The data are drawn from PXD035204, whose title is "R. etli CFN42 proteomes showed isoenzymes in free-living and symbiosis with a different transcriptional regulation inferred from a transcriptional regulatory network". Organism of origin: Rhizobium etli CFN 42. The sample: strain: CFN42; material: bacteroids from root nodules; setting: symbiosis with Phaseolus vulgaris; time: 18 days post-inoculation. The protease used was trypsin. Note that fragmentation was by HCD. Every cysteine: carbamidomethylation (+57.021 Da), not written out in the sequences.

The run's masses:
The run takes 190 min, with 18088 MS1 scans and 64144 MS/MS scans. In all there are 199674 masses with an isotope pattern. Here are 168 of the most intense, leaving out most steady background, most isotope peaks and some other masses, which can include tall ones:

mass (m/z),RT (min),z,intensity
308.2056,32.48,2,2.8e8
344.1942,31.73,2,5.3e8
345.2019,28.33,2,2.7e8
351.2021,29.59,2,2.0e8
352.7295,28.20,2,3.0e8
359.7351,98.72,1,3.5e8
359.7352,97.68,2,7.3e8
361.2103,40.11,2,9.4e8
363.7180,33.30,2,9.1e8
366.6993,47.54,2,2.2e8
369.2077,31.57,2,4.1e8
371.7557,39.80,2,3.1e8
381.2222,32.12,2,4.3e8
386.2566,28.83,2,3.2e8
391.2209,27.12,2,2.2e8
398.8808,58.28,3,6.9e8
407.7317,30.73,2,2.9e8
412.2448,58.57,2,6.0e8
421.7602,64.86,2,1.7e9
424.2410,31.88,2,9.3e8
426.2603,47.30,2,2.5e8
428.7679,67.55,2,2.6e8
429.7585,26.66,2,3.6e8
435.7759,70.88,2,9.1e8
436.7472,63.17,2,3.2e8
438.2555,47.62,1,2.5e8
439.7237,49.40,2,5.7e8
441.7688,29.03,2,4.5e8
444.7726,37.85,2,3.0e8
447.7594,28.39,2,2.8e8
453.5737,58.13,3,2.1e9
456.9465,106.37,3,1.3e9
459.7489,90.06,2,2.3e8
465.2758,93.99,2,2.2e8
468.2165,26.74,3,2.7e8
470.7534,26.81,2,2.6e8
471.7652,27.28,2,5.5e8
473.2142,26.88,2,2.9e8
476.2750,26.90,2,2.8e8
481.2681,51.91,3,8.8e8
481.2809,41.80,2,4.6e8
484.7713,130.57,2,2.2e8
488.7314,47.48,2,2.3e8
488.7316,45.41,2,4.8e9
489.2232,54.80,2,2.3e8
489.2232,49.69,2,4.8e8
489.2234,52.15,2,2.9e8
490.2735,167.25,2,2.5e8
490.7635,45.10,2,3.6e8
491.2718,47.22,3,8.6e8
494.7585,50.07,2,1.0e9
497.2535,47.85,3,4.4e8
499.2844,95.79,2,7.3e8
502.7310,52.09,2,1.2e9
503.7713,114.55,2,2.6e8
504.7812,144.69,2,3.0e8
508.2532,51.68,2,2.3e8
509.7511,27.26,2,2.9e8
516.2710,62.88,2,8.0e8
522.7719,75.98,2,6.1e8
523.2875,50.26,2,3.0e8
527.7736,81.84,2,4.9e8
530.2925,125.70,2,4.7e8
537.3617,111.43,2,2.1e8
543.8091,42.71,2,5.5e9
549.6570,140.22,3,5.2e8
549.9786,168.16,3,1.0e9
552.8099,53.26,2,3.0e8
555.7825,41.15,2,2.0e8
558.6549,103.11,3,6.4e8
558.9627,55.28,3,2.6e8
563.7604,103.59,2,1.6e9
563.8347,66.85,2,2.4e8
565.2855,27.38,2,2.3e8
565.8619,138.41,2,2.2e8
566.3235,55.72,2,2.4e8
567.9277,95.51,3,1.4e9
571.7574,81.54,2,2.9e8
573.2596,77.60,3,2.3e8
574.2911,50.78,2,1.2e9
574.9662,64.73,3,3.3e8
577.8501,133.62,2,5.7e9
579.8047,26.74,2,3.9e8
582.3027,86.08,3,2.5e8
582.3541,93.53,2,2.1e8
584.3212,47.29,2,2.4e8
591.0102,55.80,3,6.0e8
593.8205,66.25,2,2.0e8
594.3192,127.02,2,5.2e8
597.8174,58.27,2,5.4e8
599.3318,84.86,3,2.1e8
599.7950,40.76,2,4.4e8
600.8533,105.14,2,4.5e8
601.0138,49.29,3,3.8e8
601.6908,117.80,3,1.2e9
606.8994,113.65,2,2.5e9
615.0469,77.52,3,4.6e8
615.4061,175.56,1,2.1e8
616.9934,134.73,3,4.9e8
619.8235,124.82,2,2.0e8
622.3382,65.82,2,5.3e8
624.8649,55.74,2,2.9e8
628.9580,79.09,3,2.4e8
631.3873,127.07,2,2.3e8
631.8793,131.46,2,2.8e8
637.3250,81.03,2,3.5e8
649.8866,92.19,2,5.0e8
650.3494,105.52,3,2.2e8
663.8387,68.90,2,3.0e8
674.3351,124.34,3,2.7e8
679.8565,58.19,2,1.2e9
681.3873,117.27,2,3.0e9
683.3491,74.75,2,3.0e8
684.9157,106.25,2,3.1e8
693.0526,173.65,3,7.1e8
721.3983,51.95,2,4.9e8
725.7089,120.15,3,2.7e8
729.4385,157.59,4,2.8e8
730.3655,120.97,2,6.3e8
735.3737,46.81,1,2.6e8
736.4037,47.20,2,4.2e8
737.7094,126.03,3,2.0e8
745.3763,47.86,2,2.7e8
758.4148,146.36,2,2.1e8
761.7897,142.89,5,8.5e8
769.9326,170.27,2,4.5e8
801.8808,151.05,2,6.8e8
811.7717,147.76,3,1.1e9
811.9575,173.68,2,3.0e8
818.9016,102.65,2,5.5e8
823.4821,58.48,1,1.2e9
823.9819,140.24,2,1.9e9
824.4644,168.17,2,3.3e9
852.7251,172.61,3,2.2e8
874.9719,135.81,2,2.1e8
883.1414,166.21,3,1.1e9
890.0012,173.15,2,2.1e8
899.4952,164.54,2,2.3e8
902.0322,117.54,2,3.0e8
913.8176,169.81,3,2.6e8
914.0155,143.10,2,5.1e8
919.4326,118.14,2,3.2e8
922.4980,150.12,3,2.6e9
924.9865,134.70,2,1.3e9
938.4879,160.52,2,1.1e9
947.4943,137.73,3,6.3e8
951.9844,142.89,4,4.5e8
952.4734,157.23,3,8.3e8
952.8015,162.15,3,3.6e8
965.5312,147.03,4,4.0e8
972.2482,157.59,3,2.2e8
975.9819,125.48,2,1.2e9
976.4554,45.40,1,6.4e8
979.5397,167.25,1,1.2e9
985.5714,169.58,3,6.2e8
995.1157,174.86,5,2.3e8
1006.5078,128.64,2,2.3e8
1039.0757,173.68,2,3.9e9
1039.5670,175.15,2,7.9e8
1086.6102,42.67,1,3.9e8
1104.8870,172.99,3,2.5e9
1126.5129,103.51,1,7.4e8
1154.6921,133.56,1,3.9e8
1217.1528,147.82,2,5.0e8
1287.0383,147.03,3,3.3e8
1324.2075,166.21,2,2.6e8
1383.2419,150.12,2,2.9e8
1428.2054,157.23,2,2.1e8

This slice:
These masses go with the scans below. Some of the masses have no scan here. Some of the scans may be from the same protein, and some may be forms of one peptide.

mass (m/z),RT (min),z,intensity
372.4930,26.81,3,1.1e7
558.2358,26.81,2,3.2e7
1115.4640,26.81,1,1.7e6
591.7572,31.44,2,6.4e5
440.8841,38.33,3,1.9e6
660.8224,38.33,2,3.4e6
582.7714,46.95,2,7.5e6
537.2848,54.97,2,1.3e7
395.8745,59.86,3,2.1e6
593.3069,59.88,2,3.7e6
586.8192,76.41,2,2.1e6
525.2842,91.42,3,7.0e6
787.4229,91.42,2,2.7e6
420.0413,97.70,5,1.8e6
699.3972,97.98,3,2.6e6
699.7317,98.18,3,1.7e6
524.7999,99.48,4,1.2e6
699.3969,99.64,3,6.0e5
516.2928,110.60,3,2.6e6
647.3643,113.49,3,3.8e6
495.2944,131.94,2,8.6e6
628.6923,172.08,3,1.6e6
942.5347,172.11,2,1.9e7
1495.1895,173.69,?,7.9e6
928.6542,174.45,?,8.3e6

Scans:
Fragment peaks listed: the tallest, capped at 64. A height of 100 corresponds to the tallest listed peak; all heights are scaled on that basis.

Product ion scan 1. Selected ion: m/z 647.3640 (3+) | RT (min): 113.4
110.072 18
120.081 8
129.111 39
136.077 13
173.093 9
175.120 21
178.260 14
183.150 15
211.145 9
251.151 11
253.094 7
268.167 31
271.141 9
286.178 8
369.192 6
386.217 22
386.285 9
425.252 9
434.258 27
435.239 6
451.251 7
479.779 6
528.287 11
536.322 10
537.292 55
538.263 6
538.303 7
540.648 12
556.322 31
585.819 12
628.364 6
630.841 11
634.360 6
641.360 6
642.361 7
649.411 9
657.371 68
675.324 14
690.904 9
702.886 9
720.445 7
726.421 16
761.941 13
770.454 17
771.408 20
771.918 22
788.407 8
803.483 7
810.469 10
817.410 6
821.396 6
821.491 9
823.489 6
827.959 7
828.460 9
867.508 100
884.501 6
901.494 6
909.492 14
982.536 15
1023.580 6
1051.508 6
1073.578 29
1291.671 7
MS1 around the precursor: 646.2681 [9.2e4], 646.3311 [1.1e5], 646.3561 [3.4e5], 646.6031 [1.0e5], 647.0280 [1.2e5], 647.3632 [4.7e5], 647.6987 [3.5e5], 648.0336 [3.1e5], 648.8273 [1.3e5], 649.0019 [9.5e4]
Peak assignments: 110.072: H immonium, 173.093: b(2), 175.120: y(1), 183.150: internal PL-CO, 211.145: internal PL, 251.151: internal LH, 253.094: internal HD, 268.167: b(3)-H2O, 286.178: b(3), 369.192: y(3)-NH3, 386.217: y(3), 425.252: y(8)-H2O^2, 434.258: y(8)^2, 479.779: b(9)^2, 528.287: b(10)-H2O^2, 536.322: b(5), 537.292: b(10)^2, 556.322: y(5), 585.819: b(11)^2, 641.360: p-H2O^3, 642.361: b(12)^2, 649.411: b(6), 657.371: y(6), 702.886: y(13)^2, 720.445: b(7), 770.454: y(7), 803.483: b(8)-H2O, 821.491: b(8), 827.959: y(15)^2, 828.460: y(15)^2 13C, 867.508: y(8), 884.501: y(16)^2, 982.536: y(9), 1073.578: b(10), 1291.671: y(12)
Rank 1: ATLLHLATHDPLTGLPNR (confidence 0.99)
From: Sensory box/GGDEF family protein (RHE_CH02645, Q2K6X0)

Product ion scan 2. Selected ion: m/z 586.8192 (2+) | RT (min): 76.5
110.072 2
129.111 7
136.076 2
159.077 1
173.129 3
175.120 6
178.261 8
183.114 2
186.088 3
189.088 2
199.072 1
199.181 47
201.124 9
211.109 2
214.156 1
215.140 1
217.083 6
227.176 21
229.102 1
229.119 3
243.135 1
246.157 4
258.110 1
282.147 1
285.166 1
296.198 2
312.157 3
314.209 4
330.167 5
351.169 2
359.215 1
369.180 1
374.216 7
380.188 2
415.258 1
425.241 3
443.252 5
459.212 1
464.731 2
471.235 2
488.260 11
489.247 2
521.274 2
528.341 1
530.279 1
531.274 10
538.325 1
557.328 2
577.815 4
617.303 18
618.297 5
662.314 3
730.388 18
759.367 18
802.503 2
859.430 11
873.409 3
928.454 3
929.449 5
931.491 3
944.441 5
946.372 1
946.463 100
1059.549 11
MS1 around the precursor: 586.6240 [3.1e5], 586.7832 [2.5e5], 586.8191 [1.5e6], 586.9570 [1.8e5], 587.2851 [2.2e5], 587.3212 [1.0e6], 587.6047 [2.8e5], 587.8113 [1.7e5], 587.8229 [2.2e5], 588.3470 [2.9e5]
Peak assignments: 173.129: internal LS-CO, 175.120: y(1), 183.114: internal LS-H2O, 189.088: internal SE-CO, 199.072: internal SE-H2O, 199.181: a(2), 201.124: internal LS, 215.140: internal EL-CO, 217.083: internal SE, 227.176: b(2), 243.135: internal EL, 246.157: y(2), 296.198: b(3)-H2O, 312.157: internal LSE-H2O, 314.209: b(3), 330.167: internal LSE, 374.216: y(4), 415.258: a(4), 425.241: b(4)-H2O, 443.252: b(4), 459.212: internal SELE, 464.731: y(9)-H2O^2, 471.235: y(5)-NH3, 488.260: y(5), 521.274: y(10)-H2O^2, 530.279: y(10)^2, 538.325: b(5)-H2O, 577.815: p-H2O^2, 617.303: y(6), 730.388: y(7), 859.430: y(8), 928.454: y(9)-H2O, 946.463: y(9), 1059.549: y(10)
Rank 1: ILSELENGAAR (confidence 0.99)
From: aminomethyltransferase (gcvT, Q2K815)

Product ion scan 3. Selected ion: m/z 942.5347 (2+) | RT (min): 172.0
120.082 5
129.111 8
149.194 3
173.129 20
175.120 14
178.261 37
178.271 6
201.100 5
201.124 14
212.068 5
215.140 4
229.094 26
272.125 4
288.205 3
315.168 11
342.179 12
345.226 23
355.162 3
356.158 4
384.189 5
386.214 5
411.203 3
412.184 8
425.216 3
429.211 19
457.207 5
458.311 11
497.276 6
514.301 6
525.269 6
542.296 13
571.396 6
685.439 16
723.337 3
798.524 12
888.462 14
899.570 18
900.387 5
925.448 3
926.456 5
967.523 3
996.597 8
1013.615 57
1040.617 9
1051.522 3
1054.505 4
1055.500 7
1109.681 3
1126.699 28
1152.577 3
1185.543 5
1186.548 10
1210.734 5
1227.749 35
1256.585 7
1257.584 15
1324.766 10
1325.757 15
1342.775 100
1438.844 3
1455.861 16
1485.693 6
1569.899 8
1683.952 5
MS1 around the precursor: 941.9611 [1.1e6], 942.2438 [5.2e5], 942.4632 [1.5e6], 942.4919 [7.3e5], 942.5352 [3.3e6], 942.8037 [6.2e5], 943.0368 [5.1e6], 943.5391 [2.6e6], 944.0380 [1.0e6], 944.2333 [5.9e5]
Peak assignments: 173.129: a(2), 175.120: y(1), 201.100: internal NN-CO, 201.124: b(2), 215.140: internal TL, 229.094: internal NN, 288.205: y(2), 315.168: b(3), 342.179: internal NNI, 345.226: y(3), 411.203: b(4)-H2O, 412.184: b(4)-NH3, 429.211: b(4), 457.207: internal NNID, 458.311: y(4), 514.301: a(5), 525.269: b(5)-NH3, 542.296: b(5), 571.396: y(5), 685.439: y(6), 798.524: y(7), 899.570: y(8), 996.597: y(9)-NH3, 1013.615: y(9), 1109.681: y(10)-NH3, 1126.699: y(10), 1227.749: y(11), 1324.766: y(12)-H2O, 1325.757: y(12)-NH3, 1342.775: y(12), 1438.844: y(13)-NH3, 1455.861: y(13), 1569.899: y(14), 1683.952: y(15)
Rank 1: TVNNIDTLNTLNLLGLR (confidence 0.99)
From: Sensory box/GGDEF family protein (RHE_CH02645, Q2K6X0)

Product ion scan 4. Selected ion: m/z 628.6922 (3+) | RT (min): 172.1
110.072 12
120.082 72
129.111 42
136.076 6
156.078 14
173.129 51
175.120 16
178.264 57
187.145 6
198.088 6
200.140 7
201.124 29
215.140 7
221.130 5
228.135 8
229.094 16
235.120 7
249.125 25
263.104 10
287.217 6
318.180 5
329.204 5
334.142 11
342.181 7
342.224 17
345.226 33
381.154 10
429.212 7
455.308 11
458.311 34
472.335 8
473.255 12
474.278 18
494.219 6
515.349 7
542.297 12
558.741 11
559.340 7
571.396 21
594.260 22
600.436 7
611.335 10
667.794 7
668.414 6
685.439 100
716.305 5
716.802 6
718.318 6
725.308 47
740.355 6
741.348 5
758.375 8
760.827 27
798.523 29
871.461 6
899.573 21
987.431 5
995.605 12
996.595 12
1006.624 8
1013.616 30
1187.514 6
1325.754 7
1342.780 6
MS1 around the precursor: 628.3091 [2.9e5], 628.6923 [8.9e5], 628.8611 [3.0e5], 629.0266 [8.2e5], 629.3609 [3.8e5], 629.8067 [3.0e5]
Same neutral mass as scan 3, at another charge and at about the same time. Recurring here: scan 3's y(3), y(4), y(5), y(6), y(7), y(8), y(9) and y(12).
Peak assignments: 173.129: a(2), 175.120: y(1), 187.145: internal TL-CO, 200.140: internal NI-CO, 201.124: b(2), 215.140: internal TL, 228.135: internal NI, 229.094: internal NN, 342.181: internal NNI, 345.226: y(3), 429.212: b(4), 458.311: y(4), 542.297: b(5), 571.396: y(5), 668.414: y(6)-NH3, 685.439: y(6), 740.355: b(7)-H2O, 741.348: b(7)-NH3, 758.375: b(7), 798.523: y(7), 871.461: b(8), 899.573: y(8), 995.605: y(9)-H2O, 996.595: y(9)-NH3, 1013.616: y(9), 1325.754: y(12)-NH3, 1342.780: y(12)
Rank 1: TVNNIDTLNTLNLLGLR (confidence 0.99)
From: Sensory box/GGDEF family protein (RHE_CH02645, Q2K6X0)

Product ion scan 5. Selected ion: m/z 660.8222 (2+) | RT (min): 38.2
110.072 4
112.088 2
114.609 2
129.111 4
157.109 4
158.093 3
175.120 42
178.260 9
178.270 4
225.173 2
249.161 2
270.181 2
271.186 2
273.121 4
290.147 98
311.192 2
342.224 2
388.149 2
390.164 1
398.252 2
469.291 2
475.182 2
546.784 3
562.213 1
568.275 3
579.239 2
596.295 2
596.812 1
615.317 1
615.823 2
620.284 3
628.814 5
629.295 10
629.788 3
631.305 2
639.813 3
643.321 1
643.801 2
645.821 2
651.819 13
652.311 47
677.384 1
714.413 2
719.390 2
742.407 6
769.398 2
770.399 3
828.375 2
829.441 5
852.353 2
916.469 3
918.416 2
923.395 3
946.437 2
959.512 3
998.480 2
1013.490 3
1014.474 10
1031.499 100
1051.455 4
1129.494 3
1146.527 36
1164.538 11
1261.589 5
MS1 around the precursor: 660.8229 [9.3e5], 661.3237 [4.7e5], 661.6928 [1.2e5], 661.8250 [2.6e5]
Peak assignments: 112.088: R-NH3 immonium, 157.109: y(1)-H2O, 158.093: y(1)-NH3, 175.120: y(1), 273.121: y(2)-NH3, 290.147: y(2), 388.149: y(3)-NH3, 398.252: b(3), 469.291: b(4), 475.182: y(4)-NH3, 562.213: y(5)-NH3, 579.239: y(5), 651.819: p-H2O^2, 652.311: p-NH3^2, 714.413: a(6), 742.407: b(6), 829.441: b(7), 852.353: y(7), 916.469: b(8), 923.395: y(8), 1013.490: b(9)-H2O, 1014.474: b(9)-NH3, 1031.499: b(9), 1051.455: y(9), 1129.494: b(10)-NH3, 1146.527: b(10), 1164.538: y(10)
Rank 1: RIQACLSSDDR (confidence 0.99)
From: Sensory box/GGDEF family protein (RHE_CH02645, Q2K6X0)

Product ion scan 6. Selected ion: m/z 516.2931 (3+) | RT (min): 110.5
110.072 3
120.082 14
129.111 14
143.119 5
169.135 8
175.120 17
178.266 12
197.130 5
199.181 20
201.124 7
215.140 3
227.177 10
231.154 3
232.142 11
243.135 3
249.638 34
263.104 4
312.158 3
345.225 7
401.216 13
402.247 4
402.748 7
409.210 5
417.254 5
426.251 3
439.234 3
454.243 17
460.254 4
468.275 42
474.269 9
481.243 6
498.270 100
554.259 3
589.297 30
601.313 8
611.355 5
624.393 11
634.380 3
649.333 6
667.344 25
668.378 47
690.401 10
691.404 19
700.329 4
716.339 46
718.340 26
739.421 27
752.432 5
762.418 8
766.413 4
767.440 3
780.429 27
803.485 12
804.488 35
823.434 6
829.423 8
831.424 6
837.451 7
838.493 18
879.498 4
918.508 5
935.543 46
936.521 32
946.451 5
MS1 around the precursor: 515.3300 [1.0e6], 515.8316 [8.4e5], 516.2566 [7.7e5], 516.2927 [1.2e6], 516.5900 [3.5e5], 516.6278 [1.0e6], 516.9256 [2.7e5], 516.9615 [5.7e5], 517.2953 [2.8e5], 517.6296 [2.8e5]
Peak assignments: 110.072: H immonium, 175.120: y(1), 201.124: b(2), 249.638: y(4)^2, 401.216: y(3), 439.234: b(4), 481.243: y(4)-NH3, 498.270: y(4), 611.355: y(5), 649.333: b(6)-H2O, 667.344: b(6), 668.378: y(6), 752.432: a(7), 762.418: b(7)-H2O, 767.440: y(7), 780.429: b(7), 879.498: b(8), 918.508: b(9)-H2O, 936.521: b(9)
Rank 1: ISHTLDLVGLPPER (confidence 0.99)
From: Sensory box/GGDEF family protein (RHE_CH02645, Q2K6X0)

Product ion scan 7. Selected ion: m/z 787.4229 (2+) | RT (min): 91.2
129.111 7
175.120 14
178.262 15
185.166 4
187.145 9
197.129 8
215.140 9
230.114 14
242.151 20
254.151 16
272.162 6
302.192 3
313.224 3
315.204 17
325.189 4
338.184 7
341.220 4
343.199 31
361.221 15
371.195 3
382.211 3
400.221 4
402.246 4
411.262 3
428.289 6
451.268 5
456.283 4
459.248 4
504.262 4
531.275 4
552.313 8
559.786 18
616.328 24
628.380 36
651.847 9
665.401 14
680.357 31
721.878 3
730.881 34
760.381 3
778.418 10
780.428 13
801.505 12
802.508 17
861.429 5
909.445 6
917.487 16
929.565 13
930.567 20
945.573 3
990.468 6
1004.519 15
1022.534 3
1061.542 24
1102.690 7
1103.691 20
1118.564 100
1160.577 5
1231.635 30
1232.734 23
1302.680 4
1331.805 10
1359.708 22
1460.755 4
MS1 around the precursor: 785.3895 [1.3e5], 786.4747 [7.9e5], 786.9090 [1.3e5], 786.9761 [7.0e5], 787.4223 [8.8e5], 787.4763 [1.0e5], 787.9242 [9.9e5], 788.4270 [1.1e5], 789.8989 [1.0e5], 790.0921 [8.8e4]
Peak assignments: 175.120: y(1), 187.145: a(2), 197.129: b(2)-H2O, 215.140: b(2), 230.114: internal TGA, 242.151: internal GAL, 254.151: b(3)-H2O, 272.162: b(3), 315.204: a(4), 325.189: b(4)-H2O, 338.184: y(2), 343.199: b(4), 428.289: a(5), 451.268: y(3), 456.283: b(5), 459.248: y(7)^2, 531.275: y(9)^2, 552.313: y(4), 559.786: y(10)^2, 616.328: y(11)^2, 651.847: y(12)^2, 665.401: y(5), 680.357: y(13)^2, 721.878: y(14)-H2O^2, 730.881: y(14)^2, 778.418: p-H2O^2, 780.428: y(6), 909.445: b(10), 917.487: y(7), 1004.519: y(8), 1022.534: b(11), 1061.542: y(9), 1118.564: y(10), 1302.680: y(12), 1359.708: y(13), 1460.755: y(14)
Rank 1: ITGALGGSHDLTIYR (confidence 0.99)
From: Sensory box/GGDEF family protein (RHE_CH02645, Q2K6X0)

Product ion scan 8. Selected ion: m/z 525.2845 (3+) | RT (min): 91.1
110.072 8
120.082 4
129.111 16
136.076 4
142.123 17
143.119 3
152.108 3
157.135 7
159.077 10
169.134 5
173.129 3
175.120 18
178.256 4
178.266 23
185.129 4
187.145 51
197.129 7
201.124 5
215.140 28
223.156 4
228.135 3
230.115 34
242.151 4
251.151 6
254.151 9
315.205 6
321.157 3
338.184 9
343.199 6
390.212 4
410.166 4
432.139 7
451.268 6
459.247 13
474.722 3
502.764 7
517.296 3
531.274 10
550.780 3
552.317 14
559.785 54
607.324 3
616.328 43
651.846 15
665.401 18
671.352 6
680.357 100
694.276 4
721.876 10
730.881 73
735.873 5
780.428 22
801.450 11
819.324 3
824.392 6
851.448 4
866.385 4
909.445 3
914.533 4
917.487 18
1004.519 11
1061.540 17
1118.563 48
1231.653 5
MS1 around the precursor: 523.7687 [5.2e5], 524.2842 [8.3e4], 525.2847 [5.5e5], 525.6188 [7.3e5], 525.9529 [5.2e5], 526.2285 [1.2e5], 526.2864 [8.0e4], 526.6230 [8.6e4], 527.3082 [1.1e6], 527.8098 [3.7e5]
Same neutral mass as scan 7, at another charge and at about the same time. The peaks in common include that scan's y(9), y(9)^2, y(10), y(10)^2, y(11)^2, y(12)^2, y(13)^2 and y(14)^2.
Peak assignments: 110.072: H immonium, 136.076: Y immonium, 157.135: internal AL-CO, 159.077: internal TG, 175.120: y(1), 185.129: internal AL, 187.145: a(2), 197.129: b(2)-H2O, 215.140: b(2), 228.135: internal LGG, 230.115: internal TGA, 242.151: internal GAL, 254.151: b(3)-H2O, 315.205: a(4), 321.157: y(2)-NH3, 338.184: y(2), 343.199: b(4), 451.268: y(3), 459.247: y(7)^2, 502.764: y(8)^2, 531.274: y(9)^2, 550.780: y(10)-H2O^2, 552.317: y(4), 559.785: y(10)^2, 607.324: y(11)-H2O^2, 616.328: y(11)^2, 651.846: y(12)^2, 665.401: y(5), 671.352: y(13)-H2O^2, 680.357: y(13)^2, 721.876: y(14)-H2O^2, 730.881: y(14)^2, 780.428: y(6), 909.445: b(10), 917.487: y(7), 1004.519: y(8), 1061.540: y(9), 1118.563: y(10), 1231.653: y(11)
Rank 1: ITGALGGSHDLTIYR (confidence 0.99)
From: Sensory box/GGDEF family protein (RHE_CH02645, Q2K6X0)

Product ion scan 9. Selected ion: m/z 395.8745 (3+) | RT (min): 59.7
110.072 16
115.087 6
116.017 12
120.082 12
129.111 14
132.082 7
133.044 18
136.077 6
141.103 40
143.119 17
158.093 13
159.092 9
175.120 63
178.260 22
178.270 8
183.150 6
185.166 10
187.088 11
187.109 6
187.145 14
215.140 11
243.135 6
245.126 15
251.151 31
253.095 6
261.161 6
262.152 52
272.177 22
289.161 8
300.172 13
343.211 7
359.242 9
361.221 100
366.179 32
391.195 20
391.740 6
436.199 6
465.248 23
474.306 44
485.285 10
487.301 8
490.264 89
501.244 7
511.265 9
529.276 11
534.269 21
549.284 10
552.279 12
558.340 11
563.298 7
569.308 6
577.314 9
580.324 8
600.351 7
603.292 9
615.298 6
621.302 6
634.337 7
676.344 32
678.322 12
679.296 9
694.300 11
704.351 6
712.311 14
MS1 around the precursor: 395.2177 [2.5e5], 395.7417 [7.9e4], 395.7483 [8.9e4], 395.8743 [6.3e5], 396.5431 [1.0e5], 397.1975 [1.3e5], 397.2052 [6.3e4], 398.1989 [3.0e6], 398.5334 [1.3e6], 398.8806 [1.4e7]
Peak assignments: 110.072: H immonium, 133.044: C(cam) immonium, 158.093: y(1)-NH3, 175.120: y(1), 187.109: internal VS, 245.126: y(2)-NH3, 251.151: b(2), 253.095: internal HD, 262.152: y(2), 343.211: y(3)-H2O, 361.221: y(3), 366.179: b(3), 465.248: b(4), 474.306: y(4), 534.269: b(5)-H2O, 552.279: b(5), 634.337: y(5), 694.300: b(6)-H2O, 712.311: b(6)
Rank 1: LHDVSCLVSR (confidence 0.99)
From: aminomethyltransferase (gcvT, Q2K815)

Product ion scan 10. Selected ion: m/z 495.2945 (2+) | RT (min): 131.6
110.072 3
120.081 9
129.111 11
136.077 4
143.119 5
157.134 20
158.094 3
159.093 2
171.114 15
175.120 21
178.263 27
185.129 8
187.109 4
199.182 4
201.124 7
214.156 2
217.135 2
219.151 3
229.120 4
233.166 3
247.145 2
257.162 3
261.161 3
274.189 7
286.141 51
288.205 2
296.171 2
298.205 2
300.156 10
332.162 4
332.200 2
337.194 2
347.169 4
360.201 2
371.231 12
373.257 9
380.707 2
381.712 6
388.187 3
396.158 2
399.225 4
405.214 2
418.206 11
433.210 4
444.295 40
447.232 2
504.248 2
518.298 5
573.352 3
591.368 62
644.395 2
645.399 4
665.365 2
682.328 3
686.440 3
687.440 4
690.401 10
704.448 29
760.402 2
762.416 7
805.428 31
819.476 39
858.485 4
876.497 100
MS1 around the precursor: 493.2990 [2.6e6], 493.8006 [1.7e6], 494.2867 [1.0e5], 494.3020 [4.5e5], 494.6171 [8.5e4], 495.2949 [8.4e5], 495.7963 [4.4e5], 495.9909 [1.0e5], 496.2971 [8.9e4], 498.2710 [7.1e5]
Peak assignments: 120.081: F immonium, 143.119: a(2), 158.094: y(1)-NH3, 171.114: b(2), 175.120: y(1), 201.124: internal DL-CO, 229.120: internal DL, 233.166: internal LF-CO, 257.162: y(2)-NH3, 261.161: internal LF, 274.189: y(2), 286.141: b(3), 332.200: internal LFA, 371.231: a(4), 373.257: y(3), 399.225: b(4), 433.210: internal GDLF, 444.295: y(4), 591.368: y(5), 704.448: y(6), 819.476: y(7), 858.485: y(8)-H2O, 876.497: y(8)
Rank 1: IGDLFAVVR (confidence 0.99)
From: Sensory box/GGDEF family protein (RHE_CH02645, Q2K6X0)

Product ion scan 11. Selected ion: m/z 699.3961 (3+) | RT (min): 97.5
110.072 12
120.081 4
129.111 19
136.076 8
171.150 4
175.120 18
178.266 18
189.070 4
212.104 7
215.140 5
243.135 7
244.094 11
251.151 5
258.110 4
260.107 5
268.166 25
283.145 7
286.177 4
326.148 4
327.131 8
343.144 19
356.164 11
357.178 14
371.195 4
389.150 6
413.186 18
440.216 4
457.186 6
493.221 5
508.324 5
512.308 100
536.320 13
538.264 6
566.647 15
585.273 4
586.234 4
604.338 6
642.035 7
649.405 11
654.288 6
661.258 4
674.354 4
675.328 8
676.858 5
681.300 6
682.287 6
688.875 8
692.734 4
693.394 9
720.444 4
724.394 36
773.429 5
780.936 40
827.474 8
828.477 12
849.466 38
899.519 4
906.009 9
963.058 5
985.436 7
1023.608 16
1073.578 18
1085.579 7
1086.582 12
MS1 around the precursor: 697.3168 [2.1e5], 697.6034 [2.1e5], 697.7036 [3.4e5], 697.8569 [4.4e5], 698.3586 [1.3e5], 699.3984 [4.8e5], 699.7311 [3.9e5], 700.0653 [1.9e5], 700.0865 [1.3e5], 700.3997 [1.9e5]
Against scan 1, this peptide measures about 156.10 Da heavier. Recurring here: that scan's b(3), b(5), b(6), b(7), b(10) and y(1). Moved by the same mass, divided by the ion's charge: scan 1's y(8) to 1023.608 (y(9) here), y(8)^2 to 512.308 (y(9)^2 here), y(13)^2 to 780.936 (y(14)^2 here), y(15)^2 to 906.009 (y(16)^2 here).
Peak assignments: 110.072: H immonium, 175.120: y(1), 212.104: internal PN, 215.140: internal TL, 251.151: internal LH, 268.166: b(3)-H2O, 286.177: b(3), 508.324: a(5), 512.308: y(9)^2, 536.320: b(5), 604.338: y(16)^3, 642.035: y(17)^3, 649.405: b(6), 688.875: y(12)^2, 693.394: p-H2O^3, 720.444: b(7), 724.394: y(13)^2, 780.936: y(14)^2, 849.466: y(15)^2, 906.009: y(16)^2, 1023.608: y(9), 1073.578: b(10)
Rank 1: ATLLHLATHDPLTGLPNRR (confidence 0.90)
From: Sensory box/GGDEF family protein (RHE_CH02645, Q2K6X0)

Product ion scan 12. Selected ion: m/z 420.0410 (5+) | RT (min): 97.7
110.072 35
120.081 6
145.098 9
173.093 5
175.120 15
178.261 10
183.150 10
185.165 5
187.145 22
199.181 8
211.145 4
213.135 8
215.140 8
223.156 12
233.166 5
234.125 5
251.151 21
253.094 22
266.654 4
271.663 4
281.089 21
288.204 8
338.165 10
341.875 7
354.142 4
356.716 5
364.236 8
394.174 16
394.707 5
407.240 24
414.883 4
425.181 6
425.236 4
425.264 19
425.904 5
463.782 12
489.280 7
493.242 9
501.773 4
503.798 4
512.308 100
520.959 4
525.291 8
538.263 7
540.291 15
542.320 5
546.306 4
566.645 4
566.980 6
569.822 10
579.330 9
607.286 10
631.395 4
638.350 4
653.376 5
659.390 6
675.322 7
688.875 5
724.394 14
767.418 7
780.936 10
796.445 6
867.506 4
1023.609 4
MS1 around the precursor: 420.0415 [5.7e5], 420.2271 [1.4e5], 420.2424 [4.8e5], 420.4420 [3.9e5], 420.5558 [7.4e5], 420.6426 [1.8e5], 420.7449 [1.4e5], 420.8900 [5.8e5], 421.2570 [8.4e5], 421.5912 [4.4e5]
The same neutral mass as scan 11, at another charge and at about the same time. Shared peaks include that scan's y(1), y(9), y(9)^2, y(12)^2, y(13)^2 and y(14)^2.
Peak assignments: 110.072: H immonium, 145.098: a(2), 173.093: b(2), 175.120: y(1), 183.150: internal PL-CO, 187.145: internal TL-CO, 211.145: internal PL, 215.140: internal TL, 223.156: internal LH-CO, 251.151: internal LH, 253.094: internal HD, 271.663: y(4)^2, 341.875: y(9)^3, 354.142: internal THD, 356.716: y(6)^2, 364.236: internal LLH, 407.240: y(7)^2, 425.181: internal ATHD, 425.904: y(11)^3, 463.782: y(8)^2, 503.798: y(9)-NH3^2, 512.308: y(9)^2, 520.959: y(14)^3, 525.291: y(4)-NH3, 542.320: y(4), 566.645: y(15)^3, 566.980: y(15)^3 13C, 569.822: y(10)^2, 631.395: b(6)-H2O, 638.350: y(11)^2, 688.875: y(12)^2, 724.394: y(13)^2, 780.936: y(14)^2, 796.445: y(7)-NH3, 1023.609: y(9)
Rank 1: ATLLHLATHDPLTGLPNRR (confidence 0.99)
From: Sensory box/GGDEF family protein (RHE_CH02645, Q2K6X0)

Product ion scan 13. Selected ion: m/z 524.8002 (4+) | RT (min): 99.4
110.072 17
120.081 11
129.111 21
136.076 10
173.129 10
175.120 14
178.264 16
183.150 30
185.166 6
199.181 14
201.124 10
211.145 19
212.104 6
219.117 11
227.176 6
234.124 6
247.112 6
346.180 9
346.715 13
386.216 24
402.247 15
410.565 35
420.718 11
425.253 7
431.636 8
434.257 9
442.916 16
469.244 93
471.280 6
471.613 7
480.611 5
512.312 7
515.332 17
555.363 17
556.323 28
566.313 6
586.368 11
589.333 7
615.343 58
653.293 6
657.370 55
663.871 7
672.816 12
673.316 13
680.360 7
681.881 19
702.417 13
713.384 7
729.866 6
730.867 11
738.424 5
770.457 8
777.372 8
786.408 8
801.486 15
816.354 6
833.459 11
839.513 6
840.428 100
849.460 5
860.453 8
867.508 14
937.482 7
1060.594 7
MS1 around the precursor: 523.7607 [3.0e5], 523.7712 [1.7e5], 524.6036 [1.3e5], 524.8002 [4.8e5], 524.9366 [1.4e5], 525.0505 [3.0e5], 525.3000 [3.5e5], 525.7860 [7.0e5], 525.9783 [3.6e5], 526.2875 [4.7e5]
Relative to scan 1, this peptide measures about 156.10 Da heavier. The peaks in common include scan 1's y(1), y(3), y(5), y(6), y(7), y(8) and y(8)^2. Shifted by that mass, divided by the ion's charge: that scan's b(10)^2 to 615.343 (b(11)^2 here), b(11)^2 to 663.871 (b(12)^2 here).
Peak assignments: 110.072: H immonium, 175.120: y(1), 346.715: b(6)^2, 386.216: y(3), 410.565: b(11)^3, 425.253: b(4)-NH3, 434.257: y(8)^2, 442.916: b(12)^3, 480.611: b(13)^3, 555.363: b(5), 556.323: y(5), 615.343: b(11)^2, 657.370: y(6), 663.871: b(12)^2, 770.457: y(7), 867.508: y(8)
Rank 1: RATLLHLATHDPLTGLPNR (confidence 0.90)
From: Sensory box/GGDEF family protein (RHE_CH02645, Q2K6X0)

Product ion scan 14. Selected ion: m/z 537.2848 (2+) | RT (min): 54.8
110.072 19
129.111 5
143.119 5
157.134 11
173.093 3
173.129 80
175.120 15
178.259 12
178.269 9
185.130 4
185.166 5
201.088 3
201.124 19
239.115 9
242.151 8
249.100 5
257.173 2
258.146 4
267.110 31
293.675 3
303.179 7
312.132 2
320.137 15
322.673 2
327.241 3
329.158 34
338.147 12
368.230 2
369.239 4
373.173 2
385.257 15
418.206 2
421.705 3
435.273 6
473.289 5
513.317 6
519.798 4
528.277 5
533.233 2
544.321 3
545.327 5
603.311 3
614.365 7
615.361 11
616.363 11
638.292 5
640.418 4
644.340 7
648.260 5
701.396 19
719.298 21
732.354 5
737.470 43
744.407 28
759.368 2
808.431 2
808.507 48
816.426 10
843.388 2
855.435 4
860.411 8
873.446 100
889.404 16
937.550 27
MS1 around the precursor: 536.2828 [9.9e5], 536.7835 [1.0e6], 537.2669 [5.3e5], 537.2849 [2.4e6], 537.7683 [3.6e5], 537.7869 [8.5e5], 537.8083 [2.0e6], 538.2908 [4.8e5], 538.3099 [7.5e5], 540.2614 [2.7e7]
Peak assignments: 173.129: a(2), 175.120: y(1), 201.124: b(2), 258.146: b(3), 368.230: y(3)-NH3, 373.173: b(4), 385.257: y(3), 513.317: y(4), 528.277: p-H2O^2, 614.365: y(5), 701.396: y(6), 816.426: y(7), 855.435: y(8)-H2O, 873.446: y(8)
Rank 1: SLGDSTQPLR (confidence 0.99)
From: Sensory box/GGDEF family protein (RHE_CH02645, Q2K6X0)
Another precursor seems to contribute: HEAPPVGVLR, charge 2, m/z 537.81; its peaks: 267.110: b(2), 338.147: b(3), 640.418: y(6), 737.470: y(7), 808.507: y(8), 937.550: y(9)

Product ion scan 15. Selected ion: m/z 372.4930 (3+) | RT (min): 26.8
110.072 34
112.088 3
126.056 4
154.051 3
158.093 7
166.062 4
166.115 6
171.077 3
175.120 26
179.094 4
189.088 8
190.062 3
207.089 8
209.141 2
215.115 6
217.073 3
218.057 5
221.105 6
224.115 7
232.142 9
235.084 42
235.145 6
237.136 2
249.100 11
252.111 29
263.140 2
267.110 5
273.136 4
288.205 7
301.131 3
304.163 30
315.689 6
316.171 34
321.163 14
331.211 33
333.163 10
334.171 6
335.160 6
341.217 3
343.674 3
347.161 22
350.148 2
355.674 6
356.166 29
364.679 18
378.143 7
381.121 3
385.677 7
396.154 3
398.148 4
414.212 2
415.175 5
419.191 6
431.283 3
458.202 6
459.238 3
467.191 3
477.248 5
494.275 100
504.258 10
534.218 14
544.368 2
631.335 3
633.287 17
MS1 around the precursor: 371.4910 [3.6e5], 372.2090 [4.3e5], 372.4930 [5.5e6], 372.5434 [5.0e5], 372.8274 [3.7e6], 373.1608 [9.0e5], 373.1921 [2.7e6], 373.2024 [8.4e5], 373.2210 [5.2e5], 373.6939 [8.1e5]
Peak assignments: 110.072: H immonium, 112.088: R-NH3 immonium, 158.093: y(1)-NH3, 175.120: y(1), 189.088: a(2), 304.163: y(2), 378.143: internal EEH-H2O, 385.677: y(6)^2, 396.154: internal EEH, 419.191: y(3), 467.191: internal HVDD, 534.218: y(4), 633.287: y(5)
Rank 1: SEEHVDDER (confidence 0.99)
From: Sensory box/GGDEF family protein (RHE_CH02645, Q2K6X0)

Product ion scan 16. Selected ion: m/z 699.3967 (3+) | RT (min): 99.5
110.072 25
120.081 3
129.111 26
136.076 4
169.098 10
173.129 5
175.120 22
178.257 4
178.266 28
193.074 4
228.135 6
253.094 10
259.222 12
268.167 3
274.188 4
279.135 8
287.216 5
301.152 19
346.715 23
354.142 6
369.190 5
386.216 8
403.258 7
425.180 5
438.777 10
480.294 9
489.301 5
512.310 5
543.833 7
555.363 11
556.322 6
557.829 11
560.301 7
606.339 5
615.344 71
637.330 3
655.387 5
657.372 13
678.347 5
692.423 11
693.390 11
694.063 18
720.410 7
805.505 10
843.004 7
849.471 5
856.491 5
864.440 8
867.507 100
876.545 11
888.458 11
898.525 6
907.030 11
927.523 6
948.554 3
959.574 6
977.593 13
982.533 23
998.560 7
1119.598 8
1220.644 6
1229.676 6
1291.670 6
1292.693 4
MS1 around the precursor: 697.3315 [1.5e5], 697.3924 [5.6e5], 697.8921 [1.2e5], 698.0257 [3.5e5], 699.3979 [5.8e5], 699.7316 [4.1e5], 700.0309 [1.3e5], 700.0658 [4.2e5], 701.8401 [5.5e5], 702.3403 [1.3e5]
The same neutral mass as scan 13, in a different charge state and at about the same time. Shared peaks include scan 13's b(5), b(6)^2, b(11)^2, y(1), y(3), y(5), y(6) and y(8).
Peak assignments: 110.072: H immonium, 175.120: y(1), 253.094: internal HD, 268.167: internal GLP, 346.715: b(6)^2, 354.142: internal THD, 369.190: y(3)-NH3, 386.216: y(3), 403.258: b(7)^2, 425.180: internal ATHD, 438.777: b(8)^2, 480.294: b(9)-H2O^2, 489.301: b(9)^2, 555.363: b(5), 556.322: y(5), 557.829: b(10)^2, 560.301: y(10)^2, 606.339: b(11)-H2O^2, 615.344: b(11)^2, 657.372: y(6), 692.423: b(6), 693.390: p-H2O^3, 720.410: b(13)^2, 805.505: b(7), 867.507: y(8), 876.545: b(8), 959.574: b(9)-H2O, 977.593: b(9), 982.533: y(9), 1119.598: y(10), 1220.644: y(11), 1229.676: b(11), 1291.670: y(12)
Rank 1: RATLLHLATHDPLTGLPNR (confidence 0.99)
From: Sensory box/GGDEF family protein (RHE_CH02645, Q2K6X0)

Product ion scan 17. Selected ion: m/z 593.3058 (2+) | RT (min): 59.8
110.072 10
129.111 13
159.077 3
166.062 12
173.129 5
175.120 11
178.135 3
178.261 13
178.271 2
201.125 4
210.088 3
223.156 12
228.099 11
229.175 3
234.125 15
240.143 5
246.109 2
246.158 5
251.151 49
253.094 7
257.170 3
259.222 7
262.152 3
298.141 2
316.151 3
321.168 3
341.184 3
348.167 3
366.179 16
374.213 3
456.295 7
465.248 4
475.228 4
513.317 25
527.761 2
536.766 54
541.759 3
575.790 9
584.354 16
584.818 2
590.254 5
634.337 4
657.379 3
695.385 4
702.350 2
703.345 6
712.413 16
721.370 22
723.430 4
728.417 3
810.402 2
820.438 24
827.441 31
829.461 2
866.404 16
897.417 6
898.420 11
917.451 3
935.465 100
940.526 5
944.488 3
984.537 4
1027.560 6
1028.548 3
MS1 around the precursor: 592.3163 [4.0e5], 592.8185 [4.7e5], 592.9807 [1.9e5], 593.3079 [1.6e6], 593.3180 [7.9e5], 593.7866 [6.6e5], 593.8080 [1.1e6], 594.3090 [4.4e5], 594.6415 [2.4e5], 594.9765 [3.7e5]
Same neutral mass as scan 9, at another charge and at about the same time. Shared peaks include scan 9's b(2), b(3), b(4), y(1), y(2) and y(5).
Peak assignments: 110.072: H immonium, 175.120: y(1), 223.156: a(2), 251.151: b(2), 253.094: internal HD, 262.152: y(2), 348.167: b(3)-H2O, 366.179: b(3), 456.295: y(4)-H2O, 465.248: b(4), 527.761: y(9)-H2O^2, 536.766: y(9)^2, 634.337: y(5), 721.370: y(6), 820.438: y(7), 917.451: y(8)-H2O, 935.465: y(8)
Rank 1: LHDVSCLVSR (confidence 0.99)
From: aminomethyltransferase (gcvT, Q2K815)

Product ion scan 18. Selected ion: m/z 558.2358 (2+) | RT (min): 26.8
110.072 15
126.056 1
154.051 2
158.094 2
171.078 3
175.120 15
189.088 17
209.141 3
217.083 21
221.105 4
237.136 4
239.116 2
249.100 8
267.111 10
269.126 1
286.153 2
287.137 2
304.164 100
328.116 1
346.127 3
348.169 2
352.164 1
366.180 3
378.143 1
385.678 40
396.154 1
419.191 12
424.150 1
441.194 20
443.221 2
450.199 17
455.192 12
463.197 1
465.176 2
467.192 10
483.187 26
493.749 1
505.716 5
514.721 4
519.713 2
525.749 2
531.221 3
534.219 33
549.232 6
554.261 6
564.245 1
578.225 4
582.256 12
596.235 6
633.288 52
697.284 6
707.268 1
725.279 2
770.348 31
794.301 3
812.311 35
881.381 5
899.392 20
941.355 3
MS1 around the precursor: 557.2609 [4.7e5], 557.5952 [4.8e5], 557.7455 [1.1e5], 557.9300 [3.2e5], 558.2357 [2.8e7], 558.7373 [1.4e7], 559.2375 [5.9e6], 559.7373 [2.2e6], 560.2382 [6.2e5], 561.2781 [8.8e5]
The same neutral mass as scan 15, in a different charge state and at about the same time. Shared peaks include scan 15's y(1), y(2), y(3), y(4), y(5) and y(6)^2.
Peak assignments: 110.072: H immonium, 158.094: y(1)-NH3, 175.120: y(1), 189.088: a(2), 209.141: internal HV-CO, 217.083: b(2), 237.136: internal HV, 239.116: internal EH-CO, 249.100: internal EH-H2O, 267.111: internal EH, 286.153: y(2)-H2O, 287.137: y(2)-NH3, 304.164: y(2), 328.116: b(3)-H2O, 346.127: b(3), 348.169: internal EHV-H2O, 352.164: internal HVD, 366.180: internal EHV, 378.143: internal EEH-H2O, 385.678: y(6)^2, 396.154: internal EEH, 419.191: y(3), 441.194: y(7)-H2O^2, 450.199: y(7)^2, 455.192: a(4), 465.176: b(4)-H2O, 467.192: internal HVDD, 483.187: b(4), 505.716: y(8)-H2O^2, 514.721: y(8)^2, 534.219: y(4), 549.232: p-H2O^2, 554.261: a(5), 564.245: b(5)-H2O, 582.256: b(5), 633.288: y(5), 697.284: b(6), 770.348: y(6), 794.301: b(7)-H2O, 812.311: b(7), 881.381: y(7)-H2O, 899.392: y(7), 941.355: b(8)
Rank 1: SEEHVDDER (confidence 0.99)
From: Sensory box/GGDEF family protein (RHE_CH02645, Q2K6X0)

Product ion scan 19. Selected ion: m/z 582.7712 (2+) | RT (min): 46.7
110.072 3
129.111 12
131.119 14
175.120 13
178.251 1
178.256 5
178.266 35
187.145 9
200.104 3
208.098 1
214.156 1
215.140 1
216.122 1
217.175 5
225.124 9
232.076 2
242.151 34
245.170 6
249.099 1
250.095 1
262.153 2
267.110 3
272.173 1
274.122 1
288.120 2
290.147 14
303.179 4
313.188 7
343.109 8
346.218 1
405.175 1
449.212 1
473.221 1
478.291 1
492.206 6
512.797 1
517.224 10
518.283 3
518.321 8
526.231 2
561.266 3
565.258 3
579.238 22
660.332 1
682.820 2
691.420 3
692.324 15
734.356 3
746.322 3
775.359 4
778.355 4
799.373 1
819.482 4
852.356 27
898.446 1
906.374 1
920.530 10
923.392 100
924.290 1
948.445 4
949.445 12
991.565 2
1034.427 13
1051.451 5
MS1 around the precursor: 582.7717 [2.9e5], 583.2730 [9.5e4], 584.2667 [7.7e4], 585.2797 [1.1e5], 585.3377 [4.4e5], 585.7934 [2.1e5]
Compared with scan 5, the neutral mass is about 156.10 Da lighter. Recurring here: scan 5's y(1), y(2), y(5), y(7), y(8) and y(9). Moved by the same mass: that scan's b(3) to 242.151 (b(2) here), b(4) to 313.188 (b(3) here).
Peak assignments: 175.120: y(1), 200.104: internal QA, 214.156: a(2), 225.124: b(2)-NH3, 232.076: internal AC, 242.151: b(2), 274.122: internal CL, 290.147: y(2), 313.188: b(3), 405.175: y(3), 473.221: b(4), 492.206: y(4), 517.224: y(9)-H2O^2, 526.231: y(9)^2, 579.238: y(5), 692.324: y(6), 852.356: y(7), 906.374: y(8)-NH3, 923.392: y(8), 1034.427: y(9)-NH3, 1051.451: y(9)
Rank 1: IQACLSSDDR (confidence 0.99)
From: Sensory box/GGDEF family protein (RHE_CH02645, Q2K6X0)

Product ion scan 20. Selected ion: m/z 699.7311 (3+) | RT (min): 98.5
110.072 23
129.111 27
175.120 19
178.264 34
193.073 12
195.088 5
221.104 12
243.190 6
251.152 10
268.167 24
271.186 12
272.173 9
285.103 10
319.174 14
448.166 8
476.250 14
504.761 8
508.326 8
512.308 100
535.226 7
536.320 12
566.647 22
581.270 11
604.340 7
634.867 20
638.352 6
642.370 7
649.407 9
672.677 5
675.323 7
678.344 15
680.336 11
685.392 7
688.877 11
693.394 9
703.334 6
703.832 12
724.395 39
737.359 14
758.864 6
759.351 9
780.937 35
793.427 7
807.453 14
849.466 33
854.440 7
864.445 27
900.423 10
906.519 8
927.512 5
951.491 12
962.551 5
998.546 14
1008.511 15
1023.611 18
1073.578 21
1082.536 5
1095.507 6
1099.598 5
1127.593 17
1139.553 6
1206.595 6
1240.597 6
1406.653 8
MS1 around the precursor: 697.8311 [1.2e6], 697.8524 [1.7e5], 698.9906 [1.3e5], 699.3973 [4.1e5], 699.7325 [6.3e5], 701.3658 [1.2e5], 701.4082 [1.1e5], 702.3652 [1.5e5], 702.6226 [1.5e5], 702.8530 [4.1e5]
Peak assignments: 110.072: H immonium, 175.120: y(1), 251.152: internal LH, 268.167: b(3)-H2O, 508.326: a(5), 512.308: y(9)^2, 536.320: b(5), 604.340: y(16)^3, 638.352: y(11)^2, 649.407: b(6), 688.877: y(12)^2, 693.394: p-H2O^3, 724.395: y(13)^2, 780.937: y(14)^2, 849.466: y(15)^2, 962.551: y(17)^2, 1023.611: y(9), 1073.578: b(10)
Rank 1: ATLLHLATHDPLTGLPNRR as its M+1 isotope (confidence 0.99)
From: Sensory box/GGDEF family protein (RHE_CH02645, Q2K6X0)

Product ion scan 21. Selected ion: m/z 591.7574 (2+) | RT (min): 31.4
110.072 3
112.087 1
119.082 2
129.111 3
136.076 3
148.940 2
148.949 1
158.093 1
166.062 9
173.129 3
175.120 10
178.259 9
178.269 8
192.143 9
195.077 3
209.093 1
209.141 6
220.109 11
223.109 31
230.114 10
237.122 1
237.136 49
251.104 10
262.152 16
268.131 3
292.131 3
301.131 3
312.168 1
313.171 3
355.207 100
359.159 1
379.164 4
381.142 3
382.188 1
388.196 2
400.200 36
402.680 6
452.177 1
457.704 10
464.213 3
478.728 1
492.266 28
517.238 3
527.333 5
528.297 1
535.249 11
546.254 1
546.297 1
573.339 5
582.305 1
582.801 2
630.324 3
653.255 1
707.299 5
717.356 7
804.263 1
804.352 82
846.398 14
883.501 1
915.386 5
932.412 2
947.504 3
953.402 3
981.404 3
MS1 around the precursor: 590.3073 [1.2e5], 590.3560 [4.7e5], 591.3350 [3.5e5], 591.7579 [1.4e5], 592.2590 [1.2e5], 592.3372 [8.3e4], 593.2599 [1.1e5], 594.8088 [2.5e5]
Peak assignments: 112.087: R-NH3 immonium, 136.076: Y immonium, 158.093: y(1)-NH3, 175.120: y(1), 223.109: a(2), 251.104: b(2), 262.152: y(2), 268.131: y(5)^2, 379.164: b(3), 402.680: y(8)^2, 457.704: y(9)-H2O^2, 464.213: y(4), 517.238: y(5)-H2O, 535.249: y(5), 707.299: y(7), 804.352: y(8), 915.386: y(9)-NH3, 932.412: y(9)
Rank 1: SYQPGDASDSR (confidence 0.99)
From: Hydrolase protein (RHE_PF00268, Q2JZ28)

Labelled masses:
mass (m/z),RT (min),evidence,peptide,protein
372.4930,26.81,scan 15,SEEHVDDER,Sensory box/GGDEF family protein (Q2K6X0)
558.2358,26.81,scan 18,SEEHVDDER,Sensory box/GGDEF family protein (Q2K6X0)
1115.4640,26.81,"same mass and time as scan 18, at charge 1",SEEHVDDER,Sensory box/GGDEF family protein (Q2K6X0)
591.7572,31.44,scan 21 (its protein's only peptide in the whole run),SYQPGDASDSR,Hydrolase protein (Q2JZ28) (rests on one peptide)
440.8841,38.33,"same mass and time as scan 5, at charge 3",RIQACLSSDDR,Sensory box/GGDEF family protein (Q2K6X0)
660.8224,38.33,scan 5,RIQACLSSDDR,Sensory box/GGDEF family protein (Q2K6X0)
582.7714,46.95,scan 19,IQACLSSDDR,Sensory box/GGDEF family protein (Q2K6X0)
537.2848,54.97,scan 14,SLGDSTQPLR,Sensory box/GGDEF family protein (Q2K6X0)
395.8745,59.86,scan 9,LHDVSCLVSR,gcvT
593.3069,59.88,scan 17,LHDVSCLVSR,gcvT
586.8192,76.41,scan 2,ILSELENGAAR,gcvT
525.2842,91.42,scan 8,ITGALGGSHDLTIYR,Sensory box/GGDEF family protein (Q2K6X0)
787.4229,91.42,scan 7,ITGALGGSHDLTIYR,Sensory box/GGDEF family protein (Q2K6X0)
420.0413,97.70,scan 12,ATLLHLATHDPLTGLPNRR,Sensory box/GGDEF family protein (Q2K6X0)
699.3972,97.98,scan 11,ATLLHLATHDPLTGLPNRR,Sensory box/GGDEF family protein (Q2K6X0)
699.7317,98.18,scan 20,ATLLHLATHDPLTGLPNRR as its M+1 isotope,Sensory box/GGDEF family protein (Q2K6X0)
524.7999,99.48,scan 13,RATLLHLATHDPLTGLPNR,Sensory box/GGDEF family protein (Q2K6X0)
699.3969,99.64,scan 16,RATLLHLATHDPLTGLPNR,Sensory box/GGDEF family protein (Q2K6X0)
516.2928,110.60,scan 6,ISHTLDLVGLPPER,Sensory box/GGDEF family protein (Q2K6X0)
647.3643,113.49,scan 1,ATLLHLATHDPLTGLPNR,Sensory box/GGDEF family protein (Q2K6X0)
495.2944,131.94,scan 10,IGDLFAVVR,Sensory box/GGDEF family protein (Q2K6X0)
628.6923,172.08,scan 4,TVNNIDTLNTLNLLGLR,Sensory box/GGDEF family protein (Q2K6X0)
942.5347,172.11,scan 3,TVNNIDTLNTLNLLGLR,Sensory box/GGDEF family protein (Q2K6X0)
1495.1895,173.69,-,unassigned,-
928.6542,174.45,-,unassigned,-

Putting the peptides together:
- Scans 1, 3, 4, 5, 6, 7, 8, 10, 11, 12, 13, 14, 15, 16, 18, 19 and 20: 11 peptides of Sensory box/GGDEF family protein (RHE_CH02645, Q2K6X0). These scans cover residues 71-132, 184-194, 395-408 and 422-438 of its 548 residues.
- Scans 2, 9 and 17: 2 peptides of aminomethyltransferase (gcvT, Q2K815). These scans cover residues 161-170 and 260-270 of its 356 residues.